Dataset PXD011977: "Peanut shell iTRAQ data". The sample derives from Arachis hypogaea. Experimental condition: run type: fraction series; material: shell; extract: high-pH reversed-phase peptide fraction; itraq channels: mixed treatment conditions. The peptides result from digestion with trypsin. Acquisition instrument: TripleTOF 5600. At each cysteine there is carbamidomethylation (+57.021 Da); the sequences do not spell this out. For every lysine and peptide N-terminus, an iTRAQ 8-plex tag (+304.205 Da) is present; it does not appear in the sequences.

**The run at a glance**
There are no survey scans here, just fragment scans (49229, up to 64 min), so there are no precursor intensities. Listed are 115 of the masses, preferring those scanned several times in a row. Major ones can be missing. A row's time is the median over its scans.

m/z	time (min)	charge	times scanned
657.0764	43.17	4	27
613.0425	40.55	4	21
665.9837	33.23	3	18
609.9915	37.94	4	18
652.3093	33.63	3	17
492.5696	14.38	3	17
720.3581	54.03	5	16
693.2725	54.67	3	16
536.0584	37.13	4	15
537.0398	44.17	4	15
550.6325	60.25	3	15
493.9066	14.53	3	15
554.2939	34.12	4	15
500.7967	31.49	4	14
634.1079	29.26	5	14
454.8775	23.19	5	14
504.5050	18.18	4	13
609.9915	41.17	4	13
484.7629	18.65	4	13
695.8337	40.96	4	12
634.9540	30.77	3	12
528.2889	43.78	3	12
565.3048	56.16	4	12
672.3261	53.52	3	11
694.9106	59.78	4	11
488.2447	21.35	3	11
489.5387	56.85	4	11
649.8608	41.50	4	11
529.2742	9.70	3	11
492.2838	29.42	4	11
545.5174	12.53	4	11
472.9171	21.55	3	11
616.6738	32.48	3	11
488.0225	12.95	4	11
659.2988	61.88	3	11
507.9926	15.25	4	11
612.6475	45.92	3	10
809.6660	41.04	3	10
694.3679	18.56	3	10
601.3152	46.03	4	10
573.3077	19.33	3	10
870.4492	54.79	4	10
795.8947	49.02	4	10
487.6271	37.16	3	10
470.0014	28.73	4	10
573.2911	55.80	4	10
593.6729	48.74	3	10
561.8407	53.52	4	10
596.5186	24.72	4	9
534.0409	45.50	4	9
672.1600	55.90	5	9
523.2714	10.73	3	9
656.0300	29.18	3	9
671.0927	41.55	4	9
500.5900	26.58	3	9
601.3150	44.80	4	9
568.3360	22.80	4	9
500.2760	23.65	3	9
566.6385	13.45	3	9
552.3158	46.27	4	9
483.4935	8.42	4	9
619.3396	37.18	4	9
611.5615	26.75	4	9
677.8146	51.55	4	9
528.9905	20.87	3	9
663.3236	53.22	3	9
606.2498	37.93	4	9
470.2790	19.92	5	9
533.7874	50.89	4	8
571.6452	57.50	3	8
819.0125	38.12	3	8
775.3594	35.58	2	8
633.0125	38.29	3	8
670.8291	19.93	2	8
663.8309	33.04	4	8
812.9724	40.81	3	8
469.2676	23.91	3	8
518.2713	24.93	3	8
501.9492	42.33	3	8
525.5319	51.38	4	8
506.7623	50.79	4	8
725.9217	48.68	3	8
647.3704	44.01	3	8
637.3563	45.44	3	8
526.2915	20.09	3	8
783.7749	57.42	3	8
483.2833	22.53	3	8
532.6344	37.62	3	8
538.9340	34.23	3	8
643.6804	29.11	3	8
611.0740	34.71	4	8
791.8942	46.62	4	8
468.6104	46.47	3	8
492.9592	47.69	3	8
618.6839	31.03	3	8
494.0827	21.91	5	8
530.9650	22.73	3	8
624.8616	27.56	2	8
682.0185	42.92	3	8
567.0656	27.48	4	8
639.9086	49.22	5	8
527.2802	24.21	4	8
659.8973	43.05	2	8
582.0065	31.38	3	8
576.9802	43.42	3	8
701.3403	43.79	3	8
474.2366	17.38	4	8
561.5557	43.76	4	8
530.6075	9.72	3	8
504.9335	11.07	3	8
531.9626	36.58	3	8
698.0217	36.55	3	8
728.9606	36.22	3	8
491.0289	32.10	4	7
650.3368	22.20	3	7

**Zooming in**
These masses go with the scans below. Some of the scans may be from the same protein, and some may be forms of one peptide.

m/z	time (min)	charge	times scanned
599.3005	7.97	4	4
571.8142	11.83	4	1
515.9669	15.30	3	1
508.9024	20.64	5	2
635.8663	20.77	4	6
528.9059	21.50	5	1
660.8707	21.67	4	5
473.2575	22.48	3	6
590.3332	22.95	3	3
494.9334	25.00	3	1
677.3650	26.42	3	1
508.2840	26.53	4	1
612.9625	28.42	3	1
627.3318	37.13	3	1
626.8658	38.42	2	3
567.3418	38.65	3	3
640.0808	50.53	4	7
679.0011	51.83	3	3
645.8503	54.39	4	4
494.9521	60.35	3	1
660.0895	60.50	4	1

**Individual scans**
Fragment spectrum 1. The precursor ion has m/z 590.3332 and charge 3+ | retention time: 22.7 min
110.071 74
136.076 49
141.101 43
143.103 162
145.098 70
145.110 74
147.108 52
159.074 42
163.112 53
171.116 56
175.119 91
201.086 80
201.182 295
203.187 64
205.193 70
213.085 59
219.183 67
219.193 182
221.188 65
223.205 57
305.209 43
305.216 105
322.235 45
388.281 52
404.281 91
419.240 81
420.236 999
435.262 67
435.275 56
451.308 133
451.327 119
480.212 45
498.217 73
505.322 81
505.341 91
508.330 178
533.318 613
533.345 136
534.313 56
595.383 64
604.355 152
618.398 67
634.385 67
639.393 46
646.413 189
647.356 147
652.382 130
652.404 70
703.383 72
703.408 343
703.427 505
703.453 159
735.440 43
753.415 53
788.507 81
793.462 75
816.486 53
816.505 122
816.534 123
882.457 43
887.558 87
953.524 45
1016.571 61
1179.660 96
Possible identities:
#1 DLIGIAETGSGK (0.99)
What each peak is:
110.071 74 unknown
136.076 49 unknown
141.101 43 unknown
143.103 162 unknown
145.098 70 unknown
145.110 74 unknown
147.108 52 unknown
159.074 42 internal TG
163.112 53 unknown
171.116 56 unknown
175.119 91 unknown
201.086 80 internal AE
201.182 295 unknown
203.187 64 unknown
205.193 70 unknown
213.085 59 unknown
219.183 67 unknown
219.193 182 unknown
221.188 65 unknown
223.205 57 unknown
305.209 43 cleaved tag
305.216 105 unknown
322.235 45 unknown
388.281 52 unknown
404.281 91 unknown
419.240 81 unknown
420.236 999 b(1)
435.262 67 unknown
435.275 56 unknown
451.308 133 unknown
451.327 119 y(1)
480.212 45 unknown
498.217 73 unknown
505.322 81 a(2)
505.341 91 unknown
508.330 178 y(2)
533.318 613 b(2)
533.345 136 unknown
534.313 56 b(2) isotope
595.383 64 y(3)
604.355 152 unknown
618.398 67 a(3)
634.385 67 y(4)-H2O
639.393 46 unknown
646.413 189 b(3)
647.356 147 unknown
652.382 130 y(4)
652.404 70 unknown
703.383 72 unknown
703.408 343 unknown
703.427 505 b(4)
703.453 159 unknown
735.440 43 y(5)-H2O
753.415 53 y(5)
788.507 81 a(5)
793.462 75 unknown
816.486 53 unknown
816.505 122 b(5)
816.534 123 unknown
882.457 43 y(6)
887.558 87 b(6)
953.524 45 y(7)
1016.571 61 b(7)
1179.660 96 unknown

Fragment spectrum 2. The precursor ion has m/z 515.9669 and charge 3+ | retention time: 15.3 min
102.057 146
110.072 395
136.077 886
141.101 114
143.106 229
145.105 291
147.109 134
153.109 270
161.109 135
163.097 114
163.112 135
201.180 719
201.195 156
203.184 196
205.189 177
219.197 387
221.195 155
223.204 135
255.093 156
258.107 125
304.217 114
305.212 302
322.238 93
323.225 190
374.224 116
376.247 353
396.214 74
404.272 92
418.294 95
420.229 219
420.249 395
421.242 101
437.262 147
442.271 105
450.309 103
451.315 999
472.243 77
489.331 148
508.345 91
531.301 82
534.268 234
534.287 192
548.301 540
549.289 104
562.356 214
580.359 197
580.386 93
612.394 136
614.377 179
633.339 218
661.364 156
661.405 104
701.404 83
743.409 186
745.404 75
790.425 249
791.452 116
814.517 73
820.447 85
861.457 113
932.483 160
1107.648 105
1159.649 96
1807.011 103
Possible identities:
#1 N(deam)NVVLSYK (0.95)
#2 NN(deam)VVLSYK (0.05)
What each peak is, assuming the first:
102.057 146 unknown
110.072 395 unknown
136.077 886 imm(Y)
141.101 114 unknown
143.106 229 unknown
145.105 291 unknown
147.109 134 unknown
153.109 270 unknown
161.109 135 unknown
163.097 114 unknown
163.112 135 unknown
201.180 719 unknown
201.195 156 unknown
203.184 196 unknown
205.189 177 unknown
219.197 387 unknown
221.195 155 unknown
223.204 135 unknown
255.093 156 unknown
258.107 125 unknown
304.217 114 unknown
305.212 302 cleaved tag
322.238 93 unknown
323.225 190 unknown
374.224 116 unknown
376.247 353 unknown
396.214 74 unknown
404.272 92 unknown
418.294 95 unknown
420.229 219 unknown
420.249 395 b(1)
421.242 101 unknown
437.262 147 unknown
442.271 105 unknown
450.309 103 unknown
451.315 999 y(1)
472.243 77 unknown
489.331 148 unknown
508.345 91 unknown
531.301 82 unknown
534.268 234 unknown
534.287 192 b(2)
548.301 540 unknown
549.289 104 unknown
562.356 214 unknown
580.359 197 unknown
580.386 93 unknown
612.394 136 unknown
614.377 179 y(2)
633.339 218 b(3)
661.364 156 unknown
661.405 104 unknown
701.404 83 y(3)
743.409 186 unknown
745.404 75 unknown
790.425 249 unknown
791.452 116 unknown
814.517 73 y(4)
820.447 85 unknown
861.457 113 unknown
932.483 160 unknown
1107.648 105 unknown
1159.649 96 unknown
1807.011 103 unknown

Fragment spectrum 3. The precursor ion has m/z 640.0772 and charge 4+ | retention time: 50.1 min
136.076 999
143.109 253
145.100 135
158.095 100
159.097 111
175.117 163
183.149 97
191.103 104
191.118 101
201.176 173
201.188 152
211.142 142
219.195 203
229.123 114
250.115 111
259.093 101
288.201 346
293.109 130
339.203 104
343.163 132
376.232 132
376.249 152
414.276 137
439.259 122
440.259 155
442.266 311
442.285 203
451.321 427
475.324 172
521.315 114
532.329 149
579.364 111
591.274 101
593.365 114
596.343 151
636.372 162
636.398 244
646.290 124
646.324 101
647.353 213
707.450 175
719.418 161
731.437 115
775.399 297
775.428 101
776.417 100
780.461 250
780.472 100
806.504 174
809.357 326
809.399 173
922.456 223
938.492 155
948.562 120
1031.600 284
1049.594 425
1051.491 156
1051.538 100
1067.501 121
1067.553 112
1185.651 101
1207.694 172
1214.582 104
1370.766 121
Possible identities:
#1 HPGIAVSTYIYELYNEDLR (0.99)
What each peak is:
136.076 999 imm(Y)
143.109 253 unknown
145.100 135 unknown
158.095 100 y(1)-NH3
159.097 111 unknown
175.117 163 y(1)
183.149 97 unknown
191.103 104 unknown
191.118 101 unknown
201.176 173 unknown
201.188 152 unknown
211.142 142 unknown
219.195 203 unknown
229.123 114 unknown
250.115 111 unknown
259.093 101 unknown
288.201 346 y(2)
293.109 130 unknown
339.203 104 internal PGIA
343.163 132 unknown
376.232 132 unknown
376.249 152 unknown
414.276 137 a(1)
439.259 122 unknown
440.259 155 b(6)++
442.266 311 b(1)
442.285 203 unknown
451.321 427 unknown
475.324 172 unknown
521.315 114 b(2)-H2O
532.329 149 unknown
579.364 111 unknown
591.274 101 unknown
593.365 114 unknown
596.343 151 b(3)
636.372 162 unknown
636.398 244 unknown
646.290 124 unknown
646.324 101 y(5)
647.353 213 unknown
707.450 175 unknown
719.418 161 unknown
731.437 115 unknown
775.399 297 unknown
775.428 101 unknown
776.417 100 unknown
780.461 250 unknown
780.472 100 b(5)
806.504 174 unknown
809.357 326 unknown
809.399 173 y(6)
922.456 223 y(7)
938.492 155 unknown
948.562 120 b(7)-H2O
1031.600 284 unknown
1049.594 425 b(8)-H2O
1051.491 156 y(8)
1051.538 100 unknown
1067.501 121 unknown
1067.553 112 unknown
1185.651 101 unknown
1207.694 172 unknown
1214.582 104 y(9)
1370.766 121 unknown

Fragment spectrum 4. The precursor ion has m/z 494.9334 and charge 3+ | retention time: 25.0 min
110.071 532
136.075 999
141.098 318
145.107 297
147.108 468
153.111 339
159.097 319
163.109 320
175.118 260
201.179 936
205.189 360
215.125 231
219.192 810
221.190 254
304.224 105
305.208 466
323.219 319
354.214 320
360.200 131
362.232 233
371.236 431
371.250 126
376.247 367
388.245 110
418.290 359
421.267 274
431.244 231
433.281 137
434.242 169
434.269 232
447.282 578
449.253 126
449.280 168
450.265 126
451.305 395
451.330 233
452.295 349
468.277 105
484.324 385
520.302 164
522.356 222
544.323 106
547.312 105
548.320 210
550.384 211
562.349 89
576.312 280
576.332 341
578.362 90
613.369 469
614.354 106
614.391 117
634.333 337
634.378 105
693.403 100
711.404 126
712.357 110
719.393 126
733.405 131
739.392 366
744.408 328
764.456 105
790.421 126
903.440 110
Possible identities:
#1 AAEYMEIPVR (0.99)
What each peak is:
110.071 532 unknown
136.075 999 imm(Y)
141.098 318 unknown
145.107 297 unknown
147.108 468 unknown
153.111 339 unknown
159.097 319 unknown
163.109 320 unknown
175.118 260 y(1)
201.179 936 unknown
205.189 360 unknown
215.125 231 unknown
219.192 810 unknown
221.190 254 unknown
304.224 105 unknown
305.208 466 cleaved tag
323.219 319 unknown
354.214 320 y(3)-NH3
360.200 131 unknown
362.232 233 unknown
371.236 431 y(3)
371.250 126 unknown
376.247 367 b(1)
388.245 110 unknown
418.290 359 unknown
421.267 274 unknown
431.244 231 unknown
433.281 137 unknown
434.242 169 unknown
434.269 232 unknown
447.282 578 b(2)
449.253 126 unknown
449.280 168 unknown
450.265 126 unknown
451.305 395 unknown
451.330 233 unknown
452.295 349 unknown
468.277 105 unknown
484.324 385 y(4)
520.302 164 unknown
522.356 222 unknown
544.323 106 unknown
547.312 105 unknown
548.320 210 a(3)
550.384 211 unknown
562.349 89 unknown
576.312 280 unknown
576.332 341 b(3)
578.362 90 unknown
613.369 469 y(5)
614.354 106 unknown
614.391 117 unknown
634.333 337 unknown
634.378 105 unknown
693.403 100 unknown
711.404 126 a(4)
712.357 110 unknown
719.393 126 unknown
733.405 131 unknown
739.392 366 b(4)
744.408 328 y(6)
764.456 105 unknown
790.421 126 unknown
903.440 110 unknown

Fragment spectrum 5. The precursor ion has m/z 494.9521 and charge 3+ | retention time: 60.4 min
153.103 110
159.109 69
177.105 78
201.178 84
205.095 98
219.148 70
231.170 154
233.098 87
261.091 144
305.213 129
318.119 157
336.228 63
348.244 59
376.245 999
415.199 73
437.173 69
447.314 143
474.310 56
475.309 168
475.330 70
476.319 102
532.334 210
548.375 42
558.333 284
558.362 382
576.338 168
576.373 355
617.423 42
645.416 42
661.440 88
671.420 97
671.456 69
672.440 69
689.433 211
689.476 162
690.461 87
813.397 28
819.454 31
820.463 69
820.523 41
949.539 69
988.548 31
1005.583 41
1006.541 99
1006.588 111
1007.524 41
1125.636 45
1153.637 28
Possible identities:
#1 AVTIMEGFVLV (0.99)
What each peak is:
153.103 110 unknown
159.109 69 unknown
177.105 78 unknown
201.178 84 unknown
205.095 98 internal GF
219.148 70 unknown
231.170 154 y(2)
233.098 87 unknown
261.091 144 internal ME
305.213 129 cleaved tag
318.119 157 unknown
336.228 63 unknown
348.244 59 a(1)
376.245 999 b(1)
415.199 73 unknown
437.173 69 unknown
447.314 143 a(2)
474.310 56 unknown
475.309 168 b(2)
475.330 70 unknown
476.319 102 b(2) isotope
532.334 210 unknown
548.375 42 a(3)
558.333 284 unknown
558.362 382 b(3)-H2O
576.338 168 unknown
576.373 355 b(3)
617.423 42 unknown
645.416 42 unknown
661.440 88 a(4)
671.420 97 unknown
671.456 69 b(4)-H2O
672.440 69 unknown
689.433 211 b(4)
689.476 162 unknown
690.461 87 unknown
813.397 28 unknown
819.454 31 unknown
820.463 69 b(5)
820.523 41 unknown
949.539 69 b(6)
988.548 31 b(7)-H2O
1005.583 41 unknown
1006.541 99 b(7)
1006.588 111 unknown
1007.524 41 unknown
1125.636 45 unknown
1153.637 28 b(8)

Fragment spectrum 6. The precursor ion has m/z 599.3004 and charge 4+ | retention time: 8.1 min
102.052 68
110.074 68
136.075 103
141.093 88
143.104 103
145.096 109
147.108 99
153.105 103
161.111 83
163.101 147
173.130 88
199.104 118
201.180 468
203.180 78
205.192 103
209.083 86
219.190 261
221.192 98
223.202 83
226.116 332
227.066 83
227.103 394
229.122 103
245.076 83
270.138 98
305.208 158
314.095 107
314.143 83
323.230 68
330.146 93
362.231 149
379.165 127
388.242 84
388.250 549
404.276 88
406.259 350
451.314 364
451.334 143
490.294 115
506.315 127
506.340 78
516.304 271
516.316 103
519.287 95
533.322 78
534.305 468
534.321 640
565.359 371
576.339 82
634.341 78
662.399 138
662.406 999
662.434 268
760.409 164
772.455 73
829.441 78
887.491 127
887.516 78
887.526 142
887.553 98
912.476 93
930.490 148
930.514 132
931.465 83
Possible identities:
#1 TQPESTVEDSEPQPNK (0.90)
What each peak is:
102.052 68 imm(E)
110.074 68 unknown
136.075 103 unknown
141.093 88 unknown
143.104 103 unknown
145.096 109 unknown
147.108 99 unknown
153.105 103 unknown
161.111 83 unknown
163.101 147 unknown
173.130 88 unknown
199.104 118 unknown
201.180 468 unknown
203.180 78 unknown
205.192 103 unknown
209.083 86 unknown
219.190 261 unknown
221.192 98 unknown
223.202 83 unknown
226.116 332 unknown
227.066 83 unknown
227.103 394 unknown
229.122 103 unknown
245.076 83 unknown
270.138 98 unknown
305.208 158 cleaved tag
314.095 107 unknown
314.143 83 unknown
323.230 68 unknown
330.146 93 unknown
362.231 149 unknown
379.165 127 unknown
388.242 84 unknown
388.250 549 unknown
404.276 88 unknown
406.259 350 b(1)
451.314 364 y(1)
451.334 143 unknown
490.294 115 unknown
506.315 127 a(2)
506.340 78 unknown
516.304 271 b(2)-H2O
516.316 103 unknown
519.287 95 unknown
533.322 78 unknown
534.305 468 unknown
534.321 640 b(2)
565.359 371 y(2)
576.339 82 unknown
634.341 78 unknown
662.399 138 unknown
662.406 999 y(3)
662.434 268 unknown
760.409 164 b(4)
772.455 73 y(4)-H2O
829.441 78 b(5)-H2O
887.491 127 unknown
887.516 78 unknown
887.526 142 y(5)
887.553 98 unknown
912.476 93 unknown
930.490 148 b(6)-H2O
930.514 132 unknown
931.465 83 b(6)-NH3

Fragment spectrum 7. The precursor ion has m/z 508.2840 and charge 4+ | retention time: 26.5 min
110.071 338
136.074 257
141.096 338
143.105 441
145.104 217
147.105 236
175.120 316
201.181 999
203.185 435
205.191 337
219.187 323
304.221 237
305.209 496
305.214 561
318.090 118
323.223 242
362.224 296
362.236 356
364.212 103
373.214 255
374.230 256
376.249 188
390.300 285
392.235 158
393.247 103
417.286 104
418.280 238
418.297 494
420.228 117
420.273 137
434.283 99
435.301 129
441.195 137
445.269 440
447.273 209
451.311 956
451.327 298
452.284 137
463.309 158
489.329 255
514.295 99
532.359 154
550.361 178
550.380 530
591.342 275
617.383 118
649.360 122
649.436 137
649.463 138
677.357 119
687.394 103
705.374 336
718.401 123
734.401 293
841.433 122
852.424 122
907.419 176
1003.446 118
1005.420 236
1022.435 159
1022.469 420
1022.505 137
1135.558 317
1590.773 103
Possible identities:
#1 GTQNSDDLFVVVK (0.99)
What each peak is:
110.071 338 unknown
136.074 257 unknown
141.096 338 unknown
143.105 441 unknown
145.104 217 unknown
147.105 236 unknown
175.120 316 unknown
201.181 999 unknown
203.185 435 unknown
205.191 337 unknown
219.187 323 unknown
304.221 237 unknown
305.209 496 unknown
305.214 561 cleaved tag
318.090 118 internal SDD
323.223 242 unknown
362.224 296 unknown
362.236 356 b(1)
364.212 103 unknown
373.214 255 unknown
374.230 256 unknown
376.249 188 unknown
390.300 285 unknown
392.235 158 unknown
393.247 103 unknown
417.286 104 unknown
418.280 238 unknown
418.297 494 unknown
420.228 117 unknown
420.273 137 unknown
434.283 99 y(1)-NH3
435.301 129 a(2)
441.195 137 unknown
445.269 440 b(2)-H2O
447.273 209 unknown
451.311 956 y(1)
451.327 298 unknown
452.284 137 unknown
463.309 158 unknown
489.329 255 unknown
514.295 99 unknown
532.359 154 unknown
550.361 178 unknown
550.380 530 y(2)
591.342 275 b(3)
617.383 118 unknown
649.360 122 unknown
649.436 137 unknown
649.463 138 y(3)
677.357 119 unknown
687.394 103 b(4)-H2O
705.374 336 b(4)
718.401 123 unknown
734.401 293 unknown
841.433 122 unknown
852.424 122 unknown
907.419 176 b(6)
1003.446 118 unknown
1005.420 236 b(7)-NH3
1022.435 159 unknown
1022.469 420 b(7)
1022.505 137 unknown
1135.558 317 b(8)
1590.773 103 unknown

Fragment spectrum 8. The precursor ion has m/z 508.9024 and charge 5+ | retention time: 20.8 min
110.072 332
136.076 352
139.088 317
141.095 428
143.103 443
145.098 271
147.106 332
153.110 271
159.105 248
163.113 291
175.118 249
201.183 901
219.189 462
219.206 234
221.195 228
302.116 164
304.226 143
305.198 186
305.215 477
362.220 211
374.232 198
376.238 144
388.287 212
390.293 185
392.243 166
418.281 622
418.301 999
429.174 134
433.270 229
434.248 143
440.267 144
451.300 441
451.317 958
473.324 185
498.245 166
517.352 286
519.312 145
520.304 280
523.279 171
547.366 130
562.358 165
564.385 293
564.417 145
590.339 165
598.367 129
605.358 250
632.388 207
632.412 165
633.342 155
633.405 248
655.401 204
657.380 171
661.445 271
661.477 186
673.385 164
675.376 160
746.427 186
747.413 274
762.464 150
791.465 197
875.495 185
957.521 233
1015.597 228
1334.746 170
Possible identities:
#1 IVDDQTISVDGKPIK (0.99)
What each peak is:
110.072 332 unknown
136.076 352 unknown
139.088 317 unknown
141.095 428 unknown
143.103 443 unknown
145.098 271 unknown
147.106 332 unknown
153.110 271 unknown
159.105 248 unknown
163.113 291 unknown
175.118 249 unknown
201.183 901 unknown
219.189 462 unknown
219.206 234 unknown
221.195 228 unknown
302.116 164 unknown
304.226 143 unknown
305.198 186 unknown
305.215 477 cleaved tag
362.220 211 unknown
374.232 198 unknown
376.238 144 unknown
388.287 212 unknown
390.293 185 a(1)
392.243 166 unknown
418.281 622 unknown
418.301 999 b(1)
429.174 134 unknown
433.270 229 unknown
434.248 143 unknown
440.267 144 unknown
451.300 441 unknown
451.317 958 y(1)
473.324 185 unknown
498.245 166 unknown
517.352 286 b(2)
519.312 145 unknown
520.304 280 unknown
523.279 171 unknown
547.366 130 y(4)++
562.358 165 unknown
564.385 293 unknown
564.417 145 y(2)
590.339 165 unknown
598.367 129 unknown
605.358 250 internal DGK
632.388 207 b(3)
632.412 165 unknown
633.342 155 unknown
633.405 248 y(6)++
655.401 204 unknown
657.380 171 unknown
661.445 271 y(3)
661.477 186 unknown
673.385 164 unknown
675.376 160 y(13)+++
746.427 186 unknown
747.413 274 b(4)
762.464 150 unknown
791.465 197 unknown
875.495 185 b(5)
957.521 233 unknown
1015.597 228 unknown
1334.746 170 unknown

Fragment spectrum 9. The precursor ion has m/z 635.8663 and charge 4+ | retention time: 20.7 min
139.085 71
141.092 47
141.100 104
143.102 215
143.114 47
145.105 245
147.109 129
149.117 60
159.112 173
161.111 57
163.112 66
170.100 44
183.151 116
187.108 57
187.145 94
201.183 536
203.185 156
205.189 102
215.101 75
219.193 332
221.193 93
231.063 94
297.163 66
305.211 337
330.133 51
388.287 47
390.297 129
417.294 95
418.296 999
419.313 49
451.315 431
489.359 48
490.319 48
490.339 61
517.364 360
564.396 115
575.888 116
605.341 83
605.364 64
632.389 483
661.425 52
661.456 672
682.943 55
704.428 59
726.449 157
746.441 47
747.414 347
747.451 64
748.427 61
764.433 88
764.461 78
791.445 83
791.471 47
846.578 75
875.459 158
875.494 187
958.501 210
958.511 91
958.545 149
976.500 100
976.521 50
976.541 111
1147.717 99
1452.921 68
Same neutral mass as scan 8, at another charge and at about the same time. Shared peaks include scan 8's b(1), b(2), b(3), b(4), y(1) and y(3).
Possible identities:
#1 IVDDQTISVDGKPIK (0.99)
What each peak is:
139.085 71 unknown
141.092 47 unknown
141.100 104 unknown
143.102 215 unknown
143.114 47 unknown
145.105 245 unknown
147.109 129 unknown
149.117 60 unknown
159.112 173 internal SV-CO
161.111 57 unknown
163.112 66 unknown
170.100 44 unknown
183.151 116 unknown
187.108 57 internal SV
187.145 94 unknown
201.183 536 unknown
203.185 156 unknown
205.189 102 unknown
215.101 75 internal VD
219.193 332 unknown
221.193 93 unknown
231.063 94 internal DD
297.163 66 unknown
305.211 337 cleaved tag
330.133 51 internal VDD
388.287 47 unknown
390.297 129 a(1)
417.294 95 unknown
418.296 999 b(1)
419.313 49 unknown
451.315 431 y(1)
489.359 48 a(2)
490.319 48 internal GK
490.339 61 unknown
517.364 360 b(2)
564.396 115 y(2)
575.888 116 y(5)++
605.341 83 unknown
605.364 64 unknown
632.389 483 b(3)
661.425 52 unknown
661.456 672 y(3)
682.943 55 y(7)++
704.428 59 internal VDGK
726.449 157 y(8)++
746.441 47 unknown
747.414 347 b(4)
747.451 64 unknown
748.427 61 b(4) isotope
764.433 88 unknown
764.461 78 unknown
791.445 83 unknown
791.471 47 unknown
846.578 75 unknown
875.459 158 unknown
875.494 187 unknown
958.501 210 unknown
958.511 91 b(6)-H2O
958.545 149 unknown
976.500 100 unknown
976.521 50 b(6)
976.541 111 unknown
1147.717 99 unknown
1452.921 68 unknown

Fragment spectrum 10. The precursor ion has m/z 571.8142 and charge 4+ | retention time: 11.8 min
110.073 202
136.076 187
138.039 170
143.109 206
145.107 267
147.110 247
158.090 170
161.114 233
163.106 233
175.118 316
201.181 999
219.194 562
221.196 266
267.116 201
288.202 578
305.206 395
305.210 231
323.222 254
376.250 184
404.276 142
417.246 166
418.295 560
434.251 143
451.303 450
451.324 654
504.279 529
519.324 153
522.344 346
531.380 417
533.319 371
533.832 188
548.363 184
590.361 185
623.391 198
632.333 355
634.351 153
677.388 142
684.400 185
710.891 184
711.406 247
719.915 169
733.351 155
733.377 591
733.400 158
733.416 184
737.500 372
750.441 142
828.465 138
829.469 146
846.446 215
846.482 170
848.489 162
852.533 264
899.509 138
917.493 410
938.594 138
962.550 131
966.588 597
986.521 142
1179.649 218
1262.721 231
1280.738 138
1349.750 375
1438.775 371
Possible identities:
#1 KN(deam)NVNTSALTQSEIR (0.75)
#2 KNN(deam)VNTSALTQSEIR (0.20)
What each peak is, assuming the first:
110.073 202 unknown
136.076 187 unknown
138.039 170 unknown
143.109 206 unknown
145.107 267 unknown
147.110 247 unknown
158.090 170 y(1)-NH3
161.114 233 unknown
163.106 233 unknown
175.118 316 y(1)
201.181 999 unknown
219.194 562 unknown
221.196 266 unknown
267.116 201 unknown
288.202 578 y(2)
305.206 395 unknown
305.210 231 cleaved tag
323.222 254 unknown
376.250 184 unknown
404.276 142 unknown
417.246 166 y(3)
418.295 560 unknown
434.251 143 unknown
451.303 450 unknown
451.324 654 unknown
504.279 529 y(4)
519.324 153 unknown
522.344 346 unknown
531.380 417 unknown
533.319 371 b(4)++
533.832 188 unknown
548.363 184 unknown
590.361 185 b(5)++
623.391 198 unknown
632.333 355 y(5)
634.351 153 unknown
677.388 142 unknown
684.400 185 b(7)++
710.891 184 b(8)-H2O++
711.406 247 b(8)-NH3++
719.915 169 b(8)++
733.351 155 unknown
733.377 591 y(6)
733.400 158 unknown
733.416 184 unknown
737.500 372 b(1)
750.441 142 unknown
828.465 138 y(7)-H2O
829.469 146 y(7)-NH3
846.446 215 unknown
846.482 170 y(7)
848.489 162 unknown
852.533 264 b(2)
899.509 138 y(8)-H2O
917.493 410 y(8)
938.594 138 a(3)
962.550 131 unknown
966.588 597 b(3)
986.521 142 y(9)-H2O
1179.649 218 b(5)
1262.721 231 b(6)-H2O
1280.738 138 b(6)
1349.750 375 b(7)-H2O
1438.775 371 b(8)

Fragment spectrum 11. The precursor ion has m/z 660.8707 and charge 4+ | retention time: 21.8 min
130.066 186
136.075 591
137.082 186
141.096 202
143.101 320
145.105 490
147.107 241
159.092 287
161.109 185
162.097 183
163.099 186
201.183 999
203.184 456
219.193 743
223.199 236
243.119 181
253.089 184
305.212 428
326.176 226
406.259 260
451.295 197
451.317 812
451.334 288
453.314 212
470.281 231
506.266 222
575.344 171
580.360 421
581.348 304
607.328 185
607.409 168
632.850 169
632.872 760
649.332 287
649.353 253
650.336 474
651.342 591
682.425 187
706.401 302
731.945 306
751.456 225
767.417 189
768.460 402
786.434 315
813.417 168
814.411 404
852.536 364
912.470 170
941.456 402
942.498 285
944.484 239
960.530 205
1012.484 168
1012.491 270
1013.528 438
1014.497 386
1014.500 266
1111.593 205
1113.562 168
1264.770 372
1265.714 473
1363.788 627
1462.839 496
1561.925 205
Possible identities:
#1 KDSPLDVVVVNDSGGVK (0.99)
What each peak is:
130.066 186 unknown
136.075 591 unknown
137.082 186 unknown
141.096 202 unknown
143.101 320 unknown
145.105 490 unknown
147.107 241 unknown
159.092 287 unknown
161.109 185 unknown
162.097 183 unknown
163.099 186 unknown
201.183 999 unknown
203.184 456 unknown
219.193 743 unknown
223.199 236 unknown
243.119 181 unknown
253.089 184 unknown
305.212 428 cleaved tag
326.176 226 unknown
406.259 260 unknown
451.295 197 unknown
451.317 812 y(1)
451.334 288 unknown
453.314 212 unknown
470.281 231 b(3)++
506.266 222 unknown
575.344 171 b(5)++
580.360 421 unknown
581.348 304 unknown
607.328 185 unknown
607.409 168 y(3)
632.850 169 unknown
632.872 760 b(6)++
649.332 287 unknown
649.353 253 unknown
650.336 474 unknown
651.342 591 unknown
682.425 187 b(7)++
706.401 302 unknown
731.945 306 b(8)++
751.456 225 y(5)
767.417 189 unknown
768.460 402 unknown
786.434 315 unknown
813.417 168 unknown
814.411 404 unknown
852.536 364 b(2)
912.470 170 unknown
941.456 402 unknown
942.498 285 unknown
944.484 239 unknown
960.530 205 unknown
1012.484 168 unknown
1012.491 270 unknown
1013.528 438 unknown
1014.497 386 unknown
1014.500 266 unknown
1111.593 205 unknown
1113.562 168 unknown
1264.770 372 b(6)
1265.714 473 unknown
1363.788 627 b(7)
1462.839 496 b(8)
1561.925 205 b(9)

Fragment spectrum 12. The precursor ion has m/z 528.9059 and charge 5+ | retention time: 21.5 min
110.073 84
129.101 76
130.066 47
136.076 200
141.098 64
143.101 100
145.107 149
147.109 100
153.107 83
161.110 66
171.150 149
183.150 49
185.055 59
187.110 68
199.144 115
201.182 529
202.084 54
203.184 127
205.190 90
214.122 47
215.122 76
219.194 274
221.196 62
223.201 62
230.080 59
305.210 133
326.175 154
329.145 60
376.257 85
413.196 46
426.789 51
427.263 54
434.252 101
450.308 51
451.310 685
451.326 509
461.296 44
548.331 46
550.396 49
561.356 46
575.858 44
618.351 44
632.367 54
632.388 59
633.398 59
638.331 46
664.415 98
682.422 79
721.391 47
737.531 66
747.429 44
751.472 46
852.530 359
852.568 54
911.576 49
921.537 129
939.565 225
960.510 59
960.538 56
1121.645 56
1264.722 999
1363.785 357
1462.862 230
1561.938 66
The same neutral mass as scan 11, in a different charge state and at about the same time. Shared peaks include that scan's b(2), b(7), b(7)++, b(8), b(9), y(1) and y(5).
Possible identities:
#1 KDSPLDVVVVNDSGGVK (0.99)
What each peak is:
110.073 84 unknown
129.101 76 unknown
130.066 47 unknown
136.076 200 unknown
141.098 64 unknown
143.101 100 unknown
145.107 149 unknown
147.109 100 unknown
153.107 83 unknown
161.110 66 unknown
171.150 149 internal VV-CO
183.150 49 unknown
185.055 59 unknown
187.110 68 unknown
199.144 115 internal VV
201.182 529 unknown
202.084 54 internal SGG
203.184 127 unknown
205.190 90 unknown
214.122 47 unknown
215.122 76 unknown
219.194 274 unknown
221.196 62 unknown
223.201 62 unknown
230.080 59 unknown
305.210 133 cleaved tag
326.175 154 unknown
329.145 60 internal VND
376.257 85 unknown
413.196 46 internal DSPL
426.789 51 b(2)++
427.263 54 unknown
434.252 101 unknown
450.308 51 unknown
451.310 685 y(1)
451.326 509 unknown
461.296 44 b(3)-H2O++
548.331 46 unknown
550.396 49 y(2)
561.356 46 unknown
575.858 44 unknown
618.351 44 unknown
632.367 54 unknown
632.388 59 unknown
633.398 59 unknown
638.331 46 unknown
664.415 98 y(4)
682.422 79 b(7)++
721.391 47 unknown
737.531 66 b(1)
747.429 44 unknown
751.472 46 y(5)
852.530 359 b(2)
852.568 54 unknown
911.576 49 a(3)
921.537 129 b(3)-H2O
939.565 225 b(3)
960.510 59 unknown
960.538 56 unknown
1121.645 56 unknown
1264.722 999 b(6)
1363.785 357 b(7)
1462.862 230 b(8)
1561.938 66 b(9)

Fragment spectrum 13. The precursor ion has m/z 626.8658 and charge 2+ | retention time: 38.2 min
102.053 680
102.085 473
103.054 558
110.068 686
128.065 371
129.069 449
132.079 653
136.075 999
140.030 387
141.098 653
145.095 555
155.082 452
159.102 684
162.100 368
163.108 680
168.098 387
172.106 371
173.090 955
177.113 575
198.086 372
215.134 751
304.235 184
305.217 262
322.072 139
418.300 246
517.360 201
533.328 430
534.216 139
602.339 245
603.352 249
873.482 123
Possible identities: none found

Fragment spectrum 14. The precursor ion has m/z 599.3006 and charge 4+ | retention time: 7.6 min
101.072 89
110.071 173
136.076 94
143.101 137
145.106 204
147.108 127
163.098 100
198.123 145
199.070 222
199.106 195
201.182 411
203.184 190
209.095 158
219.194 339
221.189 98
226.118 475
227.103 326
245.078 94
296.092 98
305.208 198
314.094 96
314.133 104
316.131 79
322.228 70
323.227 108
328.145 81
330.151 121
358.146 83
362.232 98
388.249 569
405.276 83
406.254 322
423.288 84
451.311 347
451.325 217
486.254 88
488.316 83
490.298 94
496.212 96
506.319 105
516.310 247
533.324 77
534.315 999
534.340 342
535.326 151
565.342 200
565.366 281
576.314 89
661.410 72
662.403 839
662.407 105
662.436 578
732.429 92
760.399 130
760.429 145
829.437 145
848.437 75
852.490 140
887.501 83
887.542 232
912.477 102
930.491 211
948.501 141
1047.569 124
Same precursor as scan 6. Recurring here: that scan's b(1), b(2), y(1), y(2), y(3) and y(5).
Possible identities:
#1 TQPESTVEDSEPQPNK (0.99)
What each peak is:
101.072 89 imm(Q)
110.071 173 unknown
136.076 94 unknown
143.101 137 unknown
145.106 204 unknown
147.108 127 unknown
163.098 100 unknown
198.123 145 unknown
199.070 222 unknown
199.106 195 unknown
201.182 411 unknown
203.184 190 unknown
209.095 158 unknown
219.194 339 unknown
221.189 98 unknown
226.118 475 unknown
227.103 326 unknown
245.078 94 unknown
296.092 98 unknown
305.208 198 unknown
314.094 96 unknown
314.133 104 internal PES
316.131 79 unknown
322.228 70 unknown
323.227 108 unknown
328.145 81 unknown
330.151 121 unknown
358.146 83 unknown
362.232 98 unknown
388.249 569 unknown
405.276 83 unknown
406.254 322 b(1)
423.288 84 unknown
451.311 347 unknown
451.325 217 y(1)
486.254 88 unknown
488.316 83 unknown
490.298 94 unknown
496.212 96 unknown
506.319 105 a(2)
516.310 247 b(2)-H2O
533.324 77 unknown
534.315 999 b(2)
534.340 342 unknown
535.326 151 b(2) isotope
565.342 200 unknown
565.366 281 y(2)
576.314 89 unknown
661.410 72 unknown
662.403 839 unknown
662.407 105 y(3)
662.436 578 unknown
732.429 92 a(4)
760.399 130 unknown
760.429 145 b(4)
829.437 145 b(5)-H2O
848.437 75 unknown
852.490 140 unknown
887.501 83 unknown
887.542 232 y(5)
912.477 102 unknown
930.491 211 b(6)-H2O
948.501 141 b(6)
1047.569 124 b(7)

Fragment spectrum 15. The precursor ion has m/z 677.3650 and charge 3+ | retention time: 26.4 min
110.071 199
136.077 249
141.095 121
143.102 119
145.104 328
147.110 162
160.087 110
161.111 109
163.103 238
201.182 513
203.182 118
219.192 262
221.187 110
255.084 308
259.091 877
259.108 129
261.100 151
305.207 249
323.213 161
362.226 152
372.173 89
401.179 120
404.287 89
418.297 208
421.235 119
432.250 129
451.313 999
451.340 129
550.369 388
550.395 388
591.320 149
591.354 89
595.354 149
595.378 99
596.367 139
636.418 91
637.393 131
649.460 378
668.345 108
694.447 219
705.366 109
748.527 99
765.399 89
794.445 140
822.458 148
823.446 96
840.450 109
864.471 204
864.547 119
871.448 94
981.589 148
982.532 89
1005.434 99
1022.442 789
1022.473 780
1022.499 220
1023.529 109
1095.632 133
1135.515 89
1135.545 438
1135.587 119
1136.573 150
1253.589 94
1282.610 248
Same neutral mass as scan 7, in a different charge state and at about the same time. Recurring here: scan 7's b(3), b(4), b(7), b(8), y(1) and y(3).
Possible identities:
#1 GTQNSDDLFVVVK (0.99)
What each peak is:
110.071 199 unknown
136.077 249 unknown
141.095 121 unknown
143.102 119 unknown
145.104 328 unknown
147.110 162 unknown
160.087 110 unknown
161.111 109 unknown
163.103 238 unknown
201.182 513 unknown
203.182 118 unknown
219.192 262 unknown
221.187 110 unknown
255.084 308 unknown
259.091 877 unknown
259.108 129 unknown
261.100 151 unknown
305.207 249 cleaved tag
323.213 161 unknown
362.226 152 b(1)
372.173 89 unknown
401.179 120 unknown
404.287 89 unknown
418.297 208 unknown
421.235 119 unknown
432.250 129 unknown
451.313 999 y(1)
451.340 129 unknown
550.369 388 unknown
550.395 388 y(2)
591.320 149 unknown
591.354 89 b(3)
595.354 149 unknown
595.378 99 unknown
596.367 139 unknown
636.418 91 unknown
637.393 131 unknown
649.460 378 y(3)
668.345 108 unknown
694.447 219 unknown
705.366 109 b(4)
748.527 99 y(4)
765.399 89 unknown
794.445 140 unknown
822.458 148 unknown
823.446 96 unknown
840.450 109 unknown
864.471 204 unknown
864.547 119 unknown
871.448 94 unknown
981.589 148 unknown
982.532 89 unknown
1005.434 99 b(7)-NH3
1022.442 789 unknown
1022.473 780 b(7)
1022.499 220 unknown
1023.529 109 unknown
1095.632 133 unknown
1135.515 89 unknown
1135.545 438 b(8)
1135.587 119 unknown
1136.573 150 unknown
1253.589 94 unknown
1282.610 248 b(9)

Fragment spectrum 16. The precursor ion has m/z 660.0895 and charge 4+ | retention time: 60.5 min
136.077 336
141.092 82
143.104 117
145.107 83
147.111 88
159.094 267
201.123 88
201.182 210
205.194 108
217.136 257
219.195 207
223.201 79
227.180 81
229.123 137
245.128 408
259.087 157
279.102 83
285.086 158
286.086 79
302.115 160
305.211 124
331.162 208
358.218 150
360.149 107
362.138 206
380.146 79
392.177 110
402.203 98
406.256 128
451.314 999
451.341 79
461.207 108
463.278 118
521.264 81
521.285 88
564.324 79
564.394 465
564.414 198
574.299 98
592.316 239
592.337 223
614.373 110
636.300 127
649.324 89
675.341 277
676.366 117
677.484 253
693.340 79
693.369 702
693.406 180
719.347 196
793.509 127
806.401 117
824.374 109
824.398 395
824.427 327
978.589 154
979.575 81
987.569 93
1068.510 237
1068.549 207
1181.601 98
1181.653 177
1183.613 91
Possible identities:
#1 TGETMPFIYDTVWDLIK (0.99)
What each peak is:
136.077 336 imm(Y)
141.092 82 unknown
143.104 117 unknown
145.107 83 unknown
147.111 88 unknown
159.094 267 imm(W)
201.123 88 internal TV
201.182 210 unknown
205.194 108 unknown
217.136 257 internal PF-CO
219.195 207 unknown
223.201 79 unknown
227.180 81 unknown
229.123 137 unknown
245.128 408 internal PF
259.087 157 unknown
279.102 83 unknown
285.086 158 unknown
286.086 79 unknown
302.115 160 internal WD
305.211 124 cleaved tag
331.162 208 unknown
358.218 150 unknown
360.149 107 unknown
362.138 206 internal ETM
380.146 79 internal YDT
392.177 110 internal IYD
402.203 98 unknown
406.256 128 b(1)
451.314 999 y(1)
451.341 79 unknown
461.207 108 unknown
463.278 118 b(2)
521.264 81 internal PFIY
521.285 88 unknown
564.324 79 a(3)
564.394 465 y(2)
564.414 198 unknown
574.299 98 b(3)-H2O
592.316 239 b(3)
592.337 223 unknown
614.373 110 unknown
636.300 127 internal PFIYD
649.324 89 unknown
675.341 277 b(4)-H2O
676.366 117 unknown
677.484 253 y(3)
693.340 79 unknown
693.369 702 b(4)
693.406 180 unknown
719.347 196 unknown
793.509 127 unknown
806.401 117 b(5)-H2O
824.374 109 unknown
824.398 395 unknown
824.427 327 b(5)
978.589 154 y(5)
979.575 81 unknown
987.569 93 unknown
1068.510 237 unknown
1068.549 207 b(7)
1181.601 98 b(8)
1181.653 177 unknown
1183.613 91 unknown

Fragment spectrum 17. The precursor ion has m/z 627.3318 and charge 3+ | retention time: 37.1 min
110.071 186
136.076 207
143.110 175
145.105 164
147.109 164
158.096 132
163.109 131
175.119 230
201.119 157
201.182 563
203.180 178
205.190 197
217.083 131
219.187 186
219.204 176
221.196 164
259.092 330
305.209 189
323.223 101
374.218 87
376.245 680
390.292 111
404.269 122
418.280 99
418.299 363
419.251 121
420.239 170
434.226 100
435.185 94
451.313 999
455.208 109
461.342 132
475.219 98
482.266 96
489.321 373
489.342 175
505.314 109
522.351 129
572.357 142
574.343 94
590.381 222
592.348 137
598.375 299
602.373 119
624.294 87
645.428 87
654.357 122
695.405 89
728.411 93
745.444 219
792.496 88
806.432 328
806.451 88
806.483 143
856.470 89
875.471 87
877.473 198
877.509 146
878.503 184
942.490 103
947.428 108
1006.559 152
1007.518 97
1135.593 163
Possible identities:
#1 ALTTDAEEFFK (0.99)
What each peak is:
110.071 186 unknown
136.076 207 unknown
143.110 175 unknown
145.105 164 unknown
147.109 164 unknown
158.096 132 unknown
163.109 131 unknown
175.119 230 unknown
201.119 157 unknown
201.182 563 unknown
203.180 178 unknown
205.190 197 unknown
217.083 131 unknown
219.187 186 unknown
219.204 176 unknown
221.196 164 unknown
259.092 330 unknown
305.209 189 cleaved tag
323.223 101 unknown
374.218 87 unknown
376.245 680 b(1)
390.292 111 unknown
404.269 122 unknown
418.280 99 unknown
418.299 363 unknown
419.251 121 unknown
420.239 170 unknown
434.226 100 unknown
435.185 94 unknown
451.313 999 y(1)
455.208 109 unknown
461.342 132 a(2)
475.219 98 unknown
482.266 96 unknown
489.321 373 unknown
489.342 175 b(2)
505.314 109 unknown
522.351 129 unknown
572.357 142 b(3)-H2O
574.343 94 unknown
590.381 222 b(3)
592.348 137 unknown
598.375 299 y(2)
602.373 119 unknown
624.294 87 unknown
645.428 87 unknown
654.357 122 unknown
695.405 89 unknown
728.411 93 y(3)-NH3
745.444 219 y(3)
792.496 88 unknown
806.432 328 unknown
806.451 88 b(5)
806.483 143 unknown
856.470 89 y(4)-H2O
875.471 87 unknown
877.473 198 unknown
877.509 146 b(6)
878.503 184 unknown
942.490 103 unknown
947.428 108 unknown
1006.559 152 b(7)
1007.518 97 unknown
1135.593 163 b(8)

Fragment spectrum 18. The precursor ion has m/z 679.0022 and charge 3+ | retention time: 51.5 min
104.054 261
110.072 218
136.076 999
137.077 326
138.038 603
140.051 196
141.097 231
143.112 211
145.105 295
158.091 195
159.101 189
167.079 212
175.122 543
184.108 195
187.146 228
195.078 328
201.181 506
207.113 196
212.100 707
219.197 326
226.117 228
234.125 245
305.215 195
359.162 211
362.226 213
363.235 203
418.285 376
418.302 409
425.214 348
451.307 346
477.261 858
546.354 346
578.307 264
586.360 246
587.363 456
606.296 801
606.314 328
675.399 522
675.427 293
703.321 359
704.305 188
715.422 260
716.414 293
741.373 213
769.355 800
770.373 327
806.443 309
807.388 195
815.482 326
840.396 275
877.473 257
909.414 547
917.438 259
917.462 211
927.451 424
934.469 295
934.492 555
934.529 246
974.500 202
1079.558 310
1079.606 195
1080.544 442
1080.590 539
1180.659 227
Possible identities:
#1 LQEMAGLATLYDYSR (0.99)
What each peak is:
104.054 261 imm(M)
110.072 218 unknown
136.076 999 imm(Y)
137.077 326 unknown
138.038 603 unknown
140.051 196 unknown
141.097 231 unknown
143.112 211 unknown
145.105 295 unknown
158.091 195 y(1)-NH3
159.101 189 unknown
167.079 212 unknown
175.122 543 y(1)
184.108 195 unknown
187.146 228 unknown
195.078 328 unknown
201.181 506 unknown
207.113 196 unknown
212.100 707 unknown
219.197 326 unknown
226.117 228 unknown
234.125 245 unknown
305.215 195 cleaved tag
359.162 211 unknown
362.226 213 unknown
363.235 203 unknown
418.285 376 unknown
418.302 409 b(1)
425.214 348 y(3)
451.307 346 unknown
477.261 858 unknown
546.354 346 b(2)
578.307 264 unknown
586.360 246 unknown
587.363 456 unknown
606.296 801 unknown
606.314 328 y(11)-H2O++
675.399 522 b(3)
675.427 293 unknown
703.321 359 y(5)
704.305 188 unknown
715.422 260 unknown
716.414 293 unknown
741.373 213 unknown
769.355 800 unknown
770.373 327 unknown
806.443 309 b(4)
807.388 195 unknown
815.482 326 unknown
840.396 275 unknown
877.473 257 b(5)
909.414 547 unknown
917.438 259 y(7)
917.462 211 b(6)-NH3
927.451 424 unknown
934.469 295 unknown
934.492 555 b(6)
934.529 246 unknown
974.500 202 unknown
1079.558 310 unknown
1079.606 195 unknown
1080.544 442 unknown
1080.590 539 unknown
1180.659 227 unknown

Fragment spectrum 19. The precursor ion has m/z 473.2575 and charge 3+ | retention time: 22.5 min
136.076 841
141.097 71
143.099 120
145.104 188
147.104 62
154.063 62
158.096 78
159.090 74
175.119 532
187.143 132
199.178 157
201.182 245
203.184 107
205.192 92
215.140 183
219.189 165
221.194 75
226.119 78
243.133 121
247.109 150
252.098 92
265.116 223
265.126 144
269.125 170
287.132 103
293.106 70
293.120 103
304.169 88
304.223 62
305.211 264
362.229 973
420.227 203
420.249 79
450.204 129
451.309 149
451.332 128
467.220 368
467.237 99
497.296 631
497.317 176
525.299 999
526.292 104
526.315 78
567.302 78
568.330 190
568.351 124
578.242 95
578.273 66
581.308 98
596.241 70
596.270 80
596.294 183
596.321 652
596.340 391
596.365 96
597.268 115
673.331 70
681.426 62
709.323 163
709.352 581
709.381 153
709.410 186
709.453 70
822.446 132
Possible identities:
#1 GYALIEYER (0.99)
What each peak is:
136.076 841 imm(Y)
141.097 71 unknown
143.099 120 unknown
145.104 188 unknown
147.104 62 unknown
154.063 62 unknown
158.096 78 y(1)-NH3
159.090 74 unknown
175.119 532 y(1)
187.143 132 unknown
199.178 157 unknown
201.182 245 unknown
203.184 107 unknown
205.192 92 unknown
215.140 183 internal IE-CO
219.189 165 unknown
221.194 75 unknown
226.119 78 unknown
243.133 121 internal IE
247.109 150 unknown
252.098 92 unknown
265.116 223 internal EY-CO
265.126 144 unknown
269.125 170 unknown
287.132 103 y(2)-NH3
293.106 70 unknown
293.120 103 internal EY
304.169 88 y(2)
304.223 62 unknown
305.211 264 cleaved tag
362.229 973 b(1)
420.227 203 unknown
420.249 79 unknown
450.204 129 y(3)-NH3
451.309 149 unknown
451.332 128 unknown
467.220 368 y(3)
467.237 99 precursor-H2O+++
497.296 631 a(2)
497.317 176 unknown
525.299 999 b(2)
526.292 104 unknown
526.315 78 unknown
567.302 78 unknown
568.330 190 a(3)
568.351 124 unknown
578.242 95 y(4)-H2O
578.273 66 unknown
581.308 98 unknown
596.241 70 unknown
596.270 80 y(4)
596.294 183 unknown
596.321 652 unknown
596.340 391 b(3)
596.365 96 unknown
597.268 115 unknown
673.331 70 unknown
681.426 62 a(4)
709.323 163 unknown
709.352 581 y(5)
709.381 153 precursor++
709.410 186 b(4)
709.453 70 unknown
822.446 132 y(6)

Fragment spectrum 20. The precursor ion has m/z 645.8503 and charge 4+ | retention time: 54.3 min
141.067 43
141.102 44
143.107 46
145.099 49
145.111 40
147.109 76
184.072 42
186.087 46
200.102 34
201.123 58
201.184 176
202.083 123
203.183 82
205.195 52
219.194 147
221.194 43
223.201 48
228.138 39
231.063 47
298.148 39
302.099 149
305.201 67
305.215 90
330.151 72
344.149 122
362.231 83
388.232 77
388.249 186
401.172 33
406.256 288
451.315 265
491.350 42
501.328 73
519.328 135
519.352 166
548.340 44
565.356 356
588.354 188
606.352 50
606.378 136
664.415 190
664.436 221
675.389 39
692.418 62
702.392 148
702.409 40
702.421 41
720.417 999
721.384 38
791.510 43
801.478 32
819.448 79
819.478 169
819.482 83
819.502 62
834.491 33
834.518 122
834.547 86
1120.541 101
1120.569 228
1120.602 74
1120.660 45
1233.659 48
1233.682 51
Possible identities:
#1 TLSNVADDLLNSAQGIVNK (0.99)
What each peak is:
141.067 43 unknown
141.102 44 unknown
143.107 46 unknown
145.099 49 unknown
145.111 40 unknown
147.109 76 unknown
184.072 42 internal SN-H2O
186.087 46 internal QG
200.102 34 internal AQ
201.123 58 internal LS
201.184 176 unknown
202.083 123 internal SN
203.183 82 unknown
205.195 52 unknown
219.194 147 unknown
221.194 43 unknown
223.201 48 unknown
228.138 39 internal LN
231.063 47 internal DD
298.148 39 unknown
302.099 149 internal ADD
305.201 67 unknown
305.215 90 cleaved tag
330.151 72 unknown
344.149 122 internal DDL
362.231 83 unknown
388.232 77 unknown
388.249 186 unknown
401.172 33 internal VADD
406.256 288 b(1)
451.315 265 y(1)
491.350 42 a(2)
501.328 73 b(2)-H2O
519.328 135 unknown
519.352 166 b(2)
548.340 44 y(2)-NH3
565.356 356 y(2)
588.354 188 b(3)-H2O
606.352 50 unknown
606.378 136 b(3)
664.415 190 unknown
664.436 221 y(3)
675.389 39 unknown
692.418 62 a(4)
702.392 148 unknown
702.409 40 b(4)-H2O
702.421 41 unknown
720.417 999 b(4)
721.384 38 unknown
791.510 43 unknown
801.478 32 b(5)-H2O
819.448 79 unknown
819.478 169 unknown
819.482 83 b(5)
819.502 62 unknown
834.491 33 unknown
834.518 122 unknown
834.547 86 y(5)
1120.541 101 unknown
1120.569 228 b(8)
1120.602 74 unknown
1120.660 45 y(8)
1233.659 48 b(9)
1233.682 51 unknown

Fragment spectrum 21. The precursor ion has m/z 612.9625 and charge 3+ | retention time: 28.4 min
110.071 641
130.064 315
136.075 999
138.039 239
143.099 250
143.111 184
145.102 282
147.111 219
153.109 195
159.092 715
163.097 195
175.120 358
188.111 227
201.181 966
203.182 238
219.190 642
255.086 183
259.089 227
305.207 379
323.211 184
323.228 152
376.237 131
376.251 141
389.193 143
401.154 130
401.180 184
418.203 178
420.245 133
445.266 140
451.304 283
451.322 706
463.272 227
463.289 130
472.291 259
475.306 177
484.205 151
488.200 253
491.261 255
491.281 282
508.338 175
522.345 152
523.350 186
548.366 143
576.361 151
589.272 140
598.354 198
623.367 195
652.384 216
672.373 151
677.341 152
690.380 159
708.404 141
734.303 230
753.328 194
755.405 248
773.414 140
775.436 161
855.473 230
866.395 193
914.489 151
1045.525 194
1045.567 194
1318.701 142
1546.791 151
Possible identities:
#1 ADWWTNVAHYNR (0.90)
What each peak is:
110.071 641 imm(H)
130.064 315 unknown
136.075 999 imm(Y)
138.039 239 unknown
143.099 250 unknown
143.111 184 unknown
145.102 282 unknown
147.111 219 unknown
153.109 195 unknown
159.092 715 imm(W)
163.097 195 unknown
175.120 358 y(1)
188.111 227 unknown
201.181 966 unknown
203.182 238 unknown
219.190 642 unknown
255.086 183 unknown
259.089 227 unknown
305.207 379 unknown
323.211 184 unknown
323.228 152 unknown
376.237 131 unknown
376.251 141 b(1)
389.193 143 unknown
401.154 130 unknown
401.180 184 unknown
418.203 178 unknown
420.245 133 unknown
445.266 140 unknown
451.304 283 unknown
451.322 706 unknown
463.272 227 unknown
463.289 130 a(2)
472.291 259 unknown
475.306 177 unknown
484.205 151 unknown
488.200 253 internal DWW
491.261 255 unknown
491.281 282 b(2)
508.338 175 unknown
522.345 152 unknown
523.350 186 unknown
548.366 143 unknown
576.361 151 unknown
589.272 140 y(4)
598.354 198 unknown
623.367 195 unknown
652.384 216 unknown
672.373 151 unknown
677.341 152 b(3)
690.380 159 unknown
708.404 141 unknown
734.303 230 unknown
753.328 194 unknown
755.405 248 unknown
773.414 140 unknown
775.436 161 unknown
855.473 230 unknown
866.395 193 unknown
914.489 151 unknown
1045.525 194 unknown
1045.567 194 unknown
1318.701 142 unknown
1546.791 151 unknown

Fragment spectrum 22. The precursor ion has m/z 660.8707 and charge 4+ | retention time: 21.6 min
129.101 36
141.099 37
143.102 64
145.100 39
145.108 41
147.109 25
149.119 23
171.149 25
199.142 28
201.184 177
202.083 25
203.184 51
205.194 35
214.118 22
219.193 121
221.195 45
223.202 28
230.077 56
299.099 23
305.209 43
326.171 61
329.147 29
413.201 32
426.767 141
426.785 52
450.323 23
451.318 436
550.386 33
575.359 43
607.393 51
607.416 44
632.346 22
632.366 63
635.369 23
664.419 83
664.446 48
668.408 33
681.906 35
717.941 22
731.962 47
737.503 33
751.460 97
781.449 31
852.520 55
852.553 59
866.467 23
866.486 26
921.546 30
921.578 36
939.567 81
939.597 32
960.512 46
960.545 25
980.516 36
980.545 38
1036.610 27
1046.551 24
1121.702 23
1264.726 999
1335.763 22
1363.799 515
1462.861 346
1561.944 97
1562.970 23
The same precursor as scan 11 and at about the same time. Shared peaks include that scan's b(2), b(7), b(8), b(9), y(1), y(3) and y(5).
Possible identities:
#1 KDSPLDVVVVNDSGGVK (0.99)
What each peak is:
129.101 36 unknown
141.099 37 unknown
143.102 64 unknown
145.100 39 unknown
145.108 41 unknown
147.109 25 unknown
149.119 23 unknown
171.149 25 internal VV-CO
199.142 28 internal VV
201.184 177 unknown
202.083 25 internal SGG
203.184 51 unknown
205.194 35 unknown
214.118 22 internal VN
219.193 121 unknown
221.195 45 unknown
223.202 28 unknown
230.077 56 internal ND
299.099 23 unknown
305.209 43 cleaved tag
326.171 61 internal PLD
329.147 29 internal VND
413.201 32 internal DSPL
426.767 141 b(2)++
426.785 52 unknown
450.323 23 unknown
451.318 436 y(1)
550.386 33 y(2)
575.359 43 b(5)++
607.393 51 unknown
607.416 44 y(3)
632.346 22 unknown
632.366 63 unknown
635.369 23 unknown
664.419 83 y(4)
664.446 48 unknown
668.408 33 unknown
681.906 35 unknown
717.941 22 unknown
731.962 47 unknown
737.503 33 b(1)
751.460 97 y(5)
781.449 31 b(9)++
852.520 55 unknown
852.553 59 b(2)
866.467 23 unknown
866.486 26 y(6)
921.546 30 b(3)-H2O
921.578 36 unknown
939.567 81 b(3)
939.597 32 unknown
960.512 46 unknown
960.545 25 unknown
980.516 36 unknown
980.545 38 y(7)
1036.610 27 b(4)
1046.551 24 unknown
1121.702 23 unknown
1264.726 999 b(6)
1335.763 22 unknown
1363.799 515 b(7)
1462.861 346 b(8)
1561.944 97 b(9)
1562.970 23 b(9) isotope

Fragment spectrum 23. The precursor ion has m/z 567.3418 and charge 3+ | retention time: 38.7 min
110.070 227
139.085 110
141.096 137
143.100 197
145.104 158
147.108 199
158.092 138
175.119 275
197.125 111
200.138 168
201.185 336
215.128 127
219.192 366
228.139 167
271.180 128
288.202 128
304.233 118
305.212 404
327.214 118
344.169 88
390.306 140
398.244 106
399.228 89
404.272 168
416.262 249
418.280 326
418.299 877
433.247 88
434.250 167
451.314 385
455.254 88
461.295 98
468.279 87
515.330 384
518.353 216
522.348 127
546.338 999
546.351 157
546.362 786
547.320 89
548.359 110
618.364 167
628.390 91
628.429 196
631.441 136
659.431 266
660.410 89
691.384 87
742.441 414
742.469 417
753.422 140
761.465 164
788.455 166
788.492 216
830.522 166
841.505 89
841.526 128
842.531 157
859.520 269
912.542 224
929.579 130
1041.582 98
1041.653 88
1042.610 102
Possible identities:
#1 IQIEAVNLVQIR (0.99)
What each peak is:
110.070 227 unknown
139.085 110 unknown
141.096 137 unknown
143.100 197 unknown
145.104 158 unknown
147.108 199 unknown
158.092 138 y(1)-NH3
175.119 275 y(1)
197.125 111 unknown
200.138 168 unknown
201.185 336 unknown
215.128 127 unknown
219.192 366 unknown
228.139 167 unknown
271.180 128 y(2)-NH3
288.202 128 y(2)
304.233 118 unknown
305.212 404 cleaved tag
327.214 118 unknown
344.169 88 unknown
390.306 140 a(1)
398.244 106 y(3)-H2O
399.228 89 y(3)-NH3
404.272 168 unknown
416.262 249 y(3)
418.280 326 unknown
418.299 877 b(1)
433.247 88 unknown
434.250 167 unknown
451.314 385 unknown
455.254 88 internal NLVQ
461.295 98 unknown
468.279 87 unknown
515.330 384 y(4)
518.353 216 a(2)
522.348 127 unknown
546.338 999 unknown
546.351 157 b(2)
546.362 786 unknown
547.320 89 unknown
548.359 110 unknown
618.364 167 unknown
628.390 91 unknown
628.429 196 y(5)
631.441 136 a(3)
659.431 266 b(3)
660.410 89 unknown
691.384 87 unknown
742.441 414 unknown
742.469 417 y(6)
753.422 140 unknown
761.465 164 unknown
788.455 166 unknown
788.492 216 b(4)
830.522 166 unknown
841.505 89 b(5)-H2O
841.526 128 y(7)
842.531 157 unknown
859.520 269 b(5)
912.542 224 y(8)
929.579 130 unknown
1041.582 98 y(9)
1041.653 88 unknown
1042.610 102 unknown

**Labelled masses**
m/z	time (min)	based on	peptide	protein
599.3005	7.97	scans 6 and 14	TQPESTVEDSEPQPNK	BED-type domain-containing protein (A0A445EMG9)
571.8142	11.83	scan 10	KN(deam)NVNTSALTQSEIR (site uncertain)	MPN domain-containing protein (A0A445CIN5)
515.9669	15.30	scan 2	N(deam)NVVLSYK (site uncertain)	MPN domain-containing protein (A0A445CIN5)
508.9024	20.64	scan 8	IVDDQTISVDGKPIK	Glyceraldehyde-3-phosphate dehydrogenase (A0A445CD15)
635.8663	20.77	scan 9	IVDDQTISVDGKPIK	Glyceraldehyde-3-phosphate dehydrogenase (A0A445CD15)
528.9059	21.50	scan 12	KDSPLDVVVVNDSGGVK	Glyceraldehyde-3-phosphate dehydrogenase (A0A445CD15)
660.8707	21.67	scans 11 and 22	KDSPLDVVVVNDSGGVK	Glyceraldehyde-3-phosphate dehydrogenase (A0A445CD15)
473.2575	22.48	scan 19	GYALIEYER	RRM domain-containing protein (A0A445D6I7)
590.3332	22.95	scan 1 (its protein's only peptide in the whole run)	DLIGIAETGSGK	RNA helicase (A0A445EQ70) (rests on one peptide)
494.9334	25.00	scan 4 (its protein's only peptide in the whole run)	AAEYMEIPVR	J domain-containing protein (A0A445DVT5) (rests on one peptide)
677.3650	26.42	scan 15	GTQNSDDLFVVVK	Isomerase (A0A445E971)
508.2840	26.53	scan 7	GTQNSDDLFVVVK	Isomerase (A0A445E971)
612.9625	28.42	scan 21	ADWWTNVAHYNR	MPN domain-containing protein (A0A445CIN5)
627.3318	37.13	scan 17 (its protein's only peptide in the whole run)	ALTTDAEEFFK	PHD finger protein ALFIN-LIKE (A0A445CWY6) (rests on one peptide)
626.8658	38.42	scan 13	unlabelled	-
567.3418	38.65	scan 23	IQIEAVNLVQIR	Carboxypeptidase (A0A445DGQ5)
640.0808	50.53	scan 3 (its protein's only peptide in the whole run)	HPGIAVSTYIYELYNEDLR	glucan endo-1,3-beta-D-glucosidase (A0A445DNL0) (rests on one peptide)
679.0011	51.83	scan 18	LQEMAGLATLYDYSR	Carboxypeptidase (A0A445DGQ5)
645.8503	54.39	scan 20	TLSNVADDLLNSAQGIVNK	BED-type domain-containing protein (A0A445EMG9)
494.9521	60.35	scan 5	AVTIMEGFVLV	a variant or close relative of Isomerase (A0A445E971)
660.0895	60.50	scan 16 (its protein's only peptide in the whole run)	TGETMPFIYDTVWDLIK	Peptidase S9 prolyl oligopeptidase catalytic domain-containing protein (A0A445B4E2) (rests on one peptide)

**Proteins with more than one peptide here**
- Scans 2, 10 and 21: 3 peptides of MPN domain-containing protein (Ahy_A07g037399, A0A445CIN5). These scans cover residues 764-775, 1030-1037 and 2004-2018 of its 2346 residues.
- Scans 5, 7 and 15: 2 peptides of Isomerase (Ahy_A02g006096, A0A445E971) or of its close relatives.
- Scans 6, 14 and 20: 2 peptides of BED-type domain-containing protein (Ahy_A01g001245, A0A445EMG9). These scans cover residues 79-94 and 766-784 of its 919 residues.
- Scans 8, 9, 11, 12 and 22: 2 peptides of Glyceraldehyde-3-phosphate dehydrogenase (Ahy_A07g034900, A0A445CD15). These scans cover residues 108-124 and 145-159 of its 452 residues.
- Scans 18 and 23: 2 peptides of Carboxypeptidase (Ahy_A04g019925, A0A445DGQ5). These scans cover residues 245-256 and 272-286 of its 450 residues.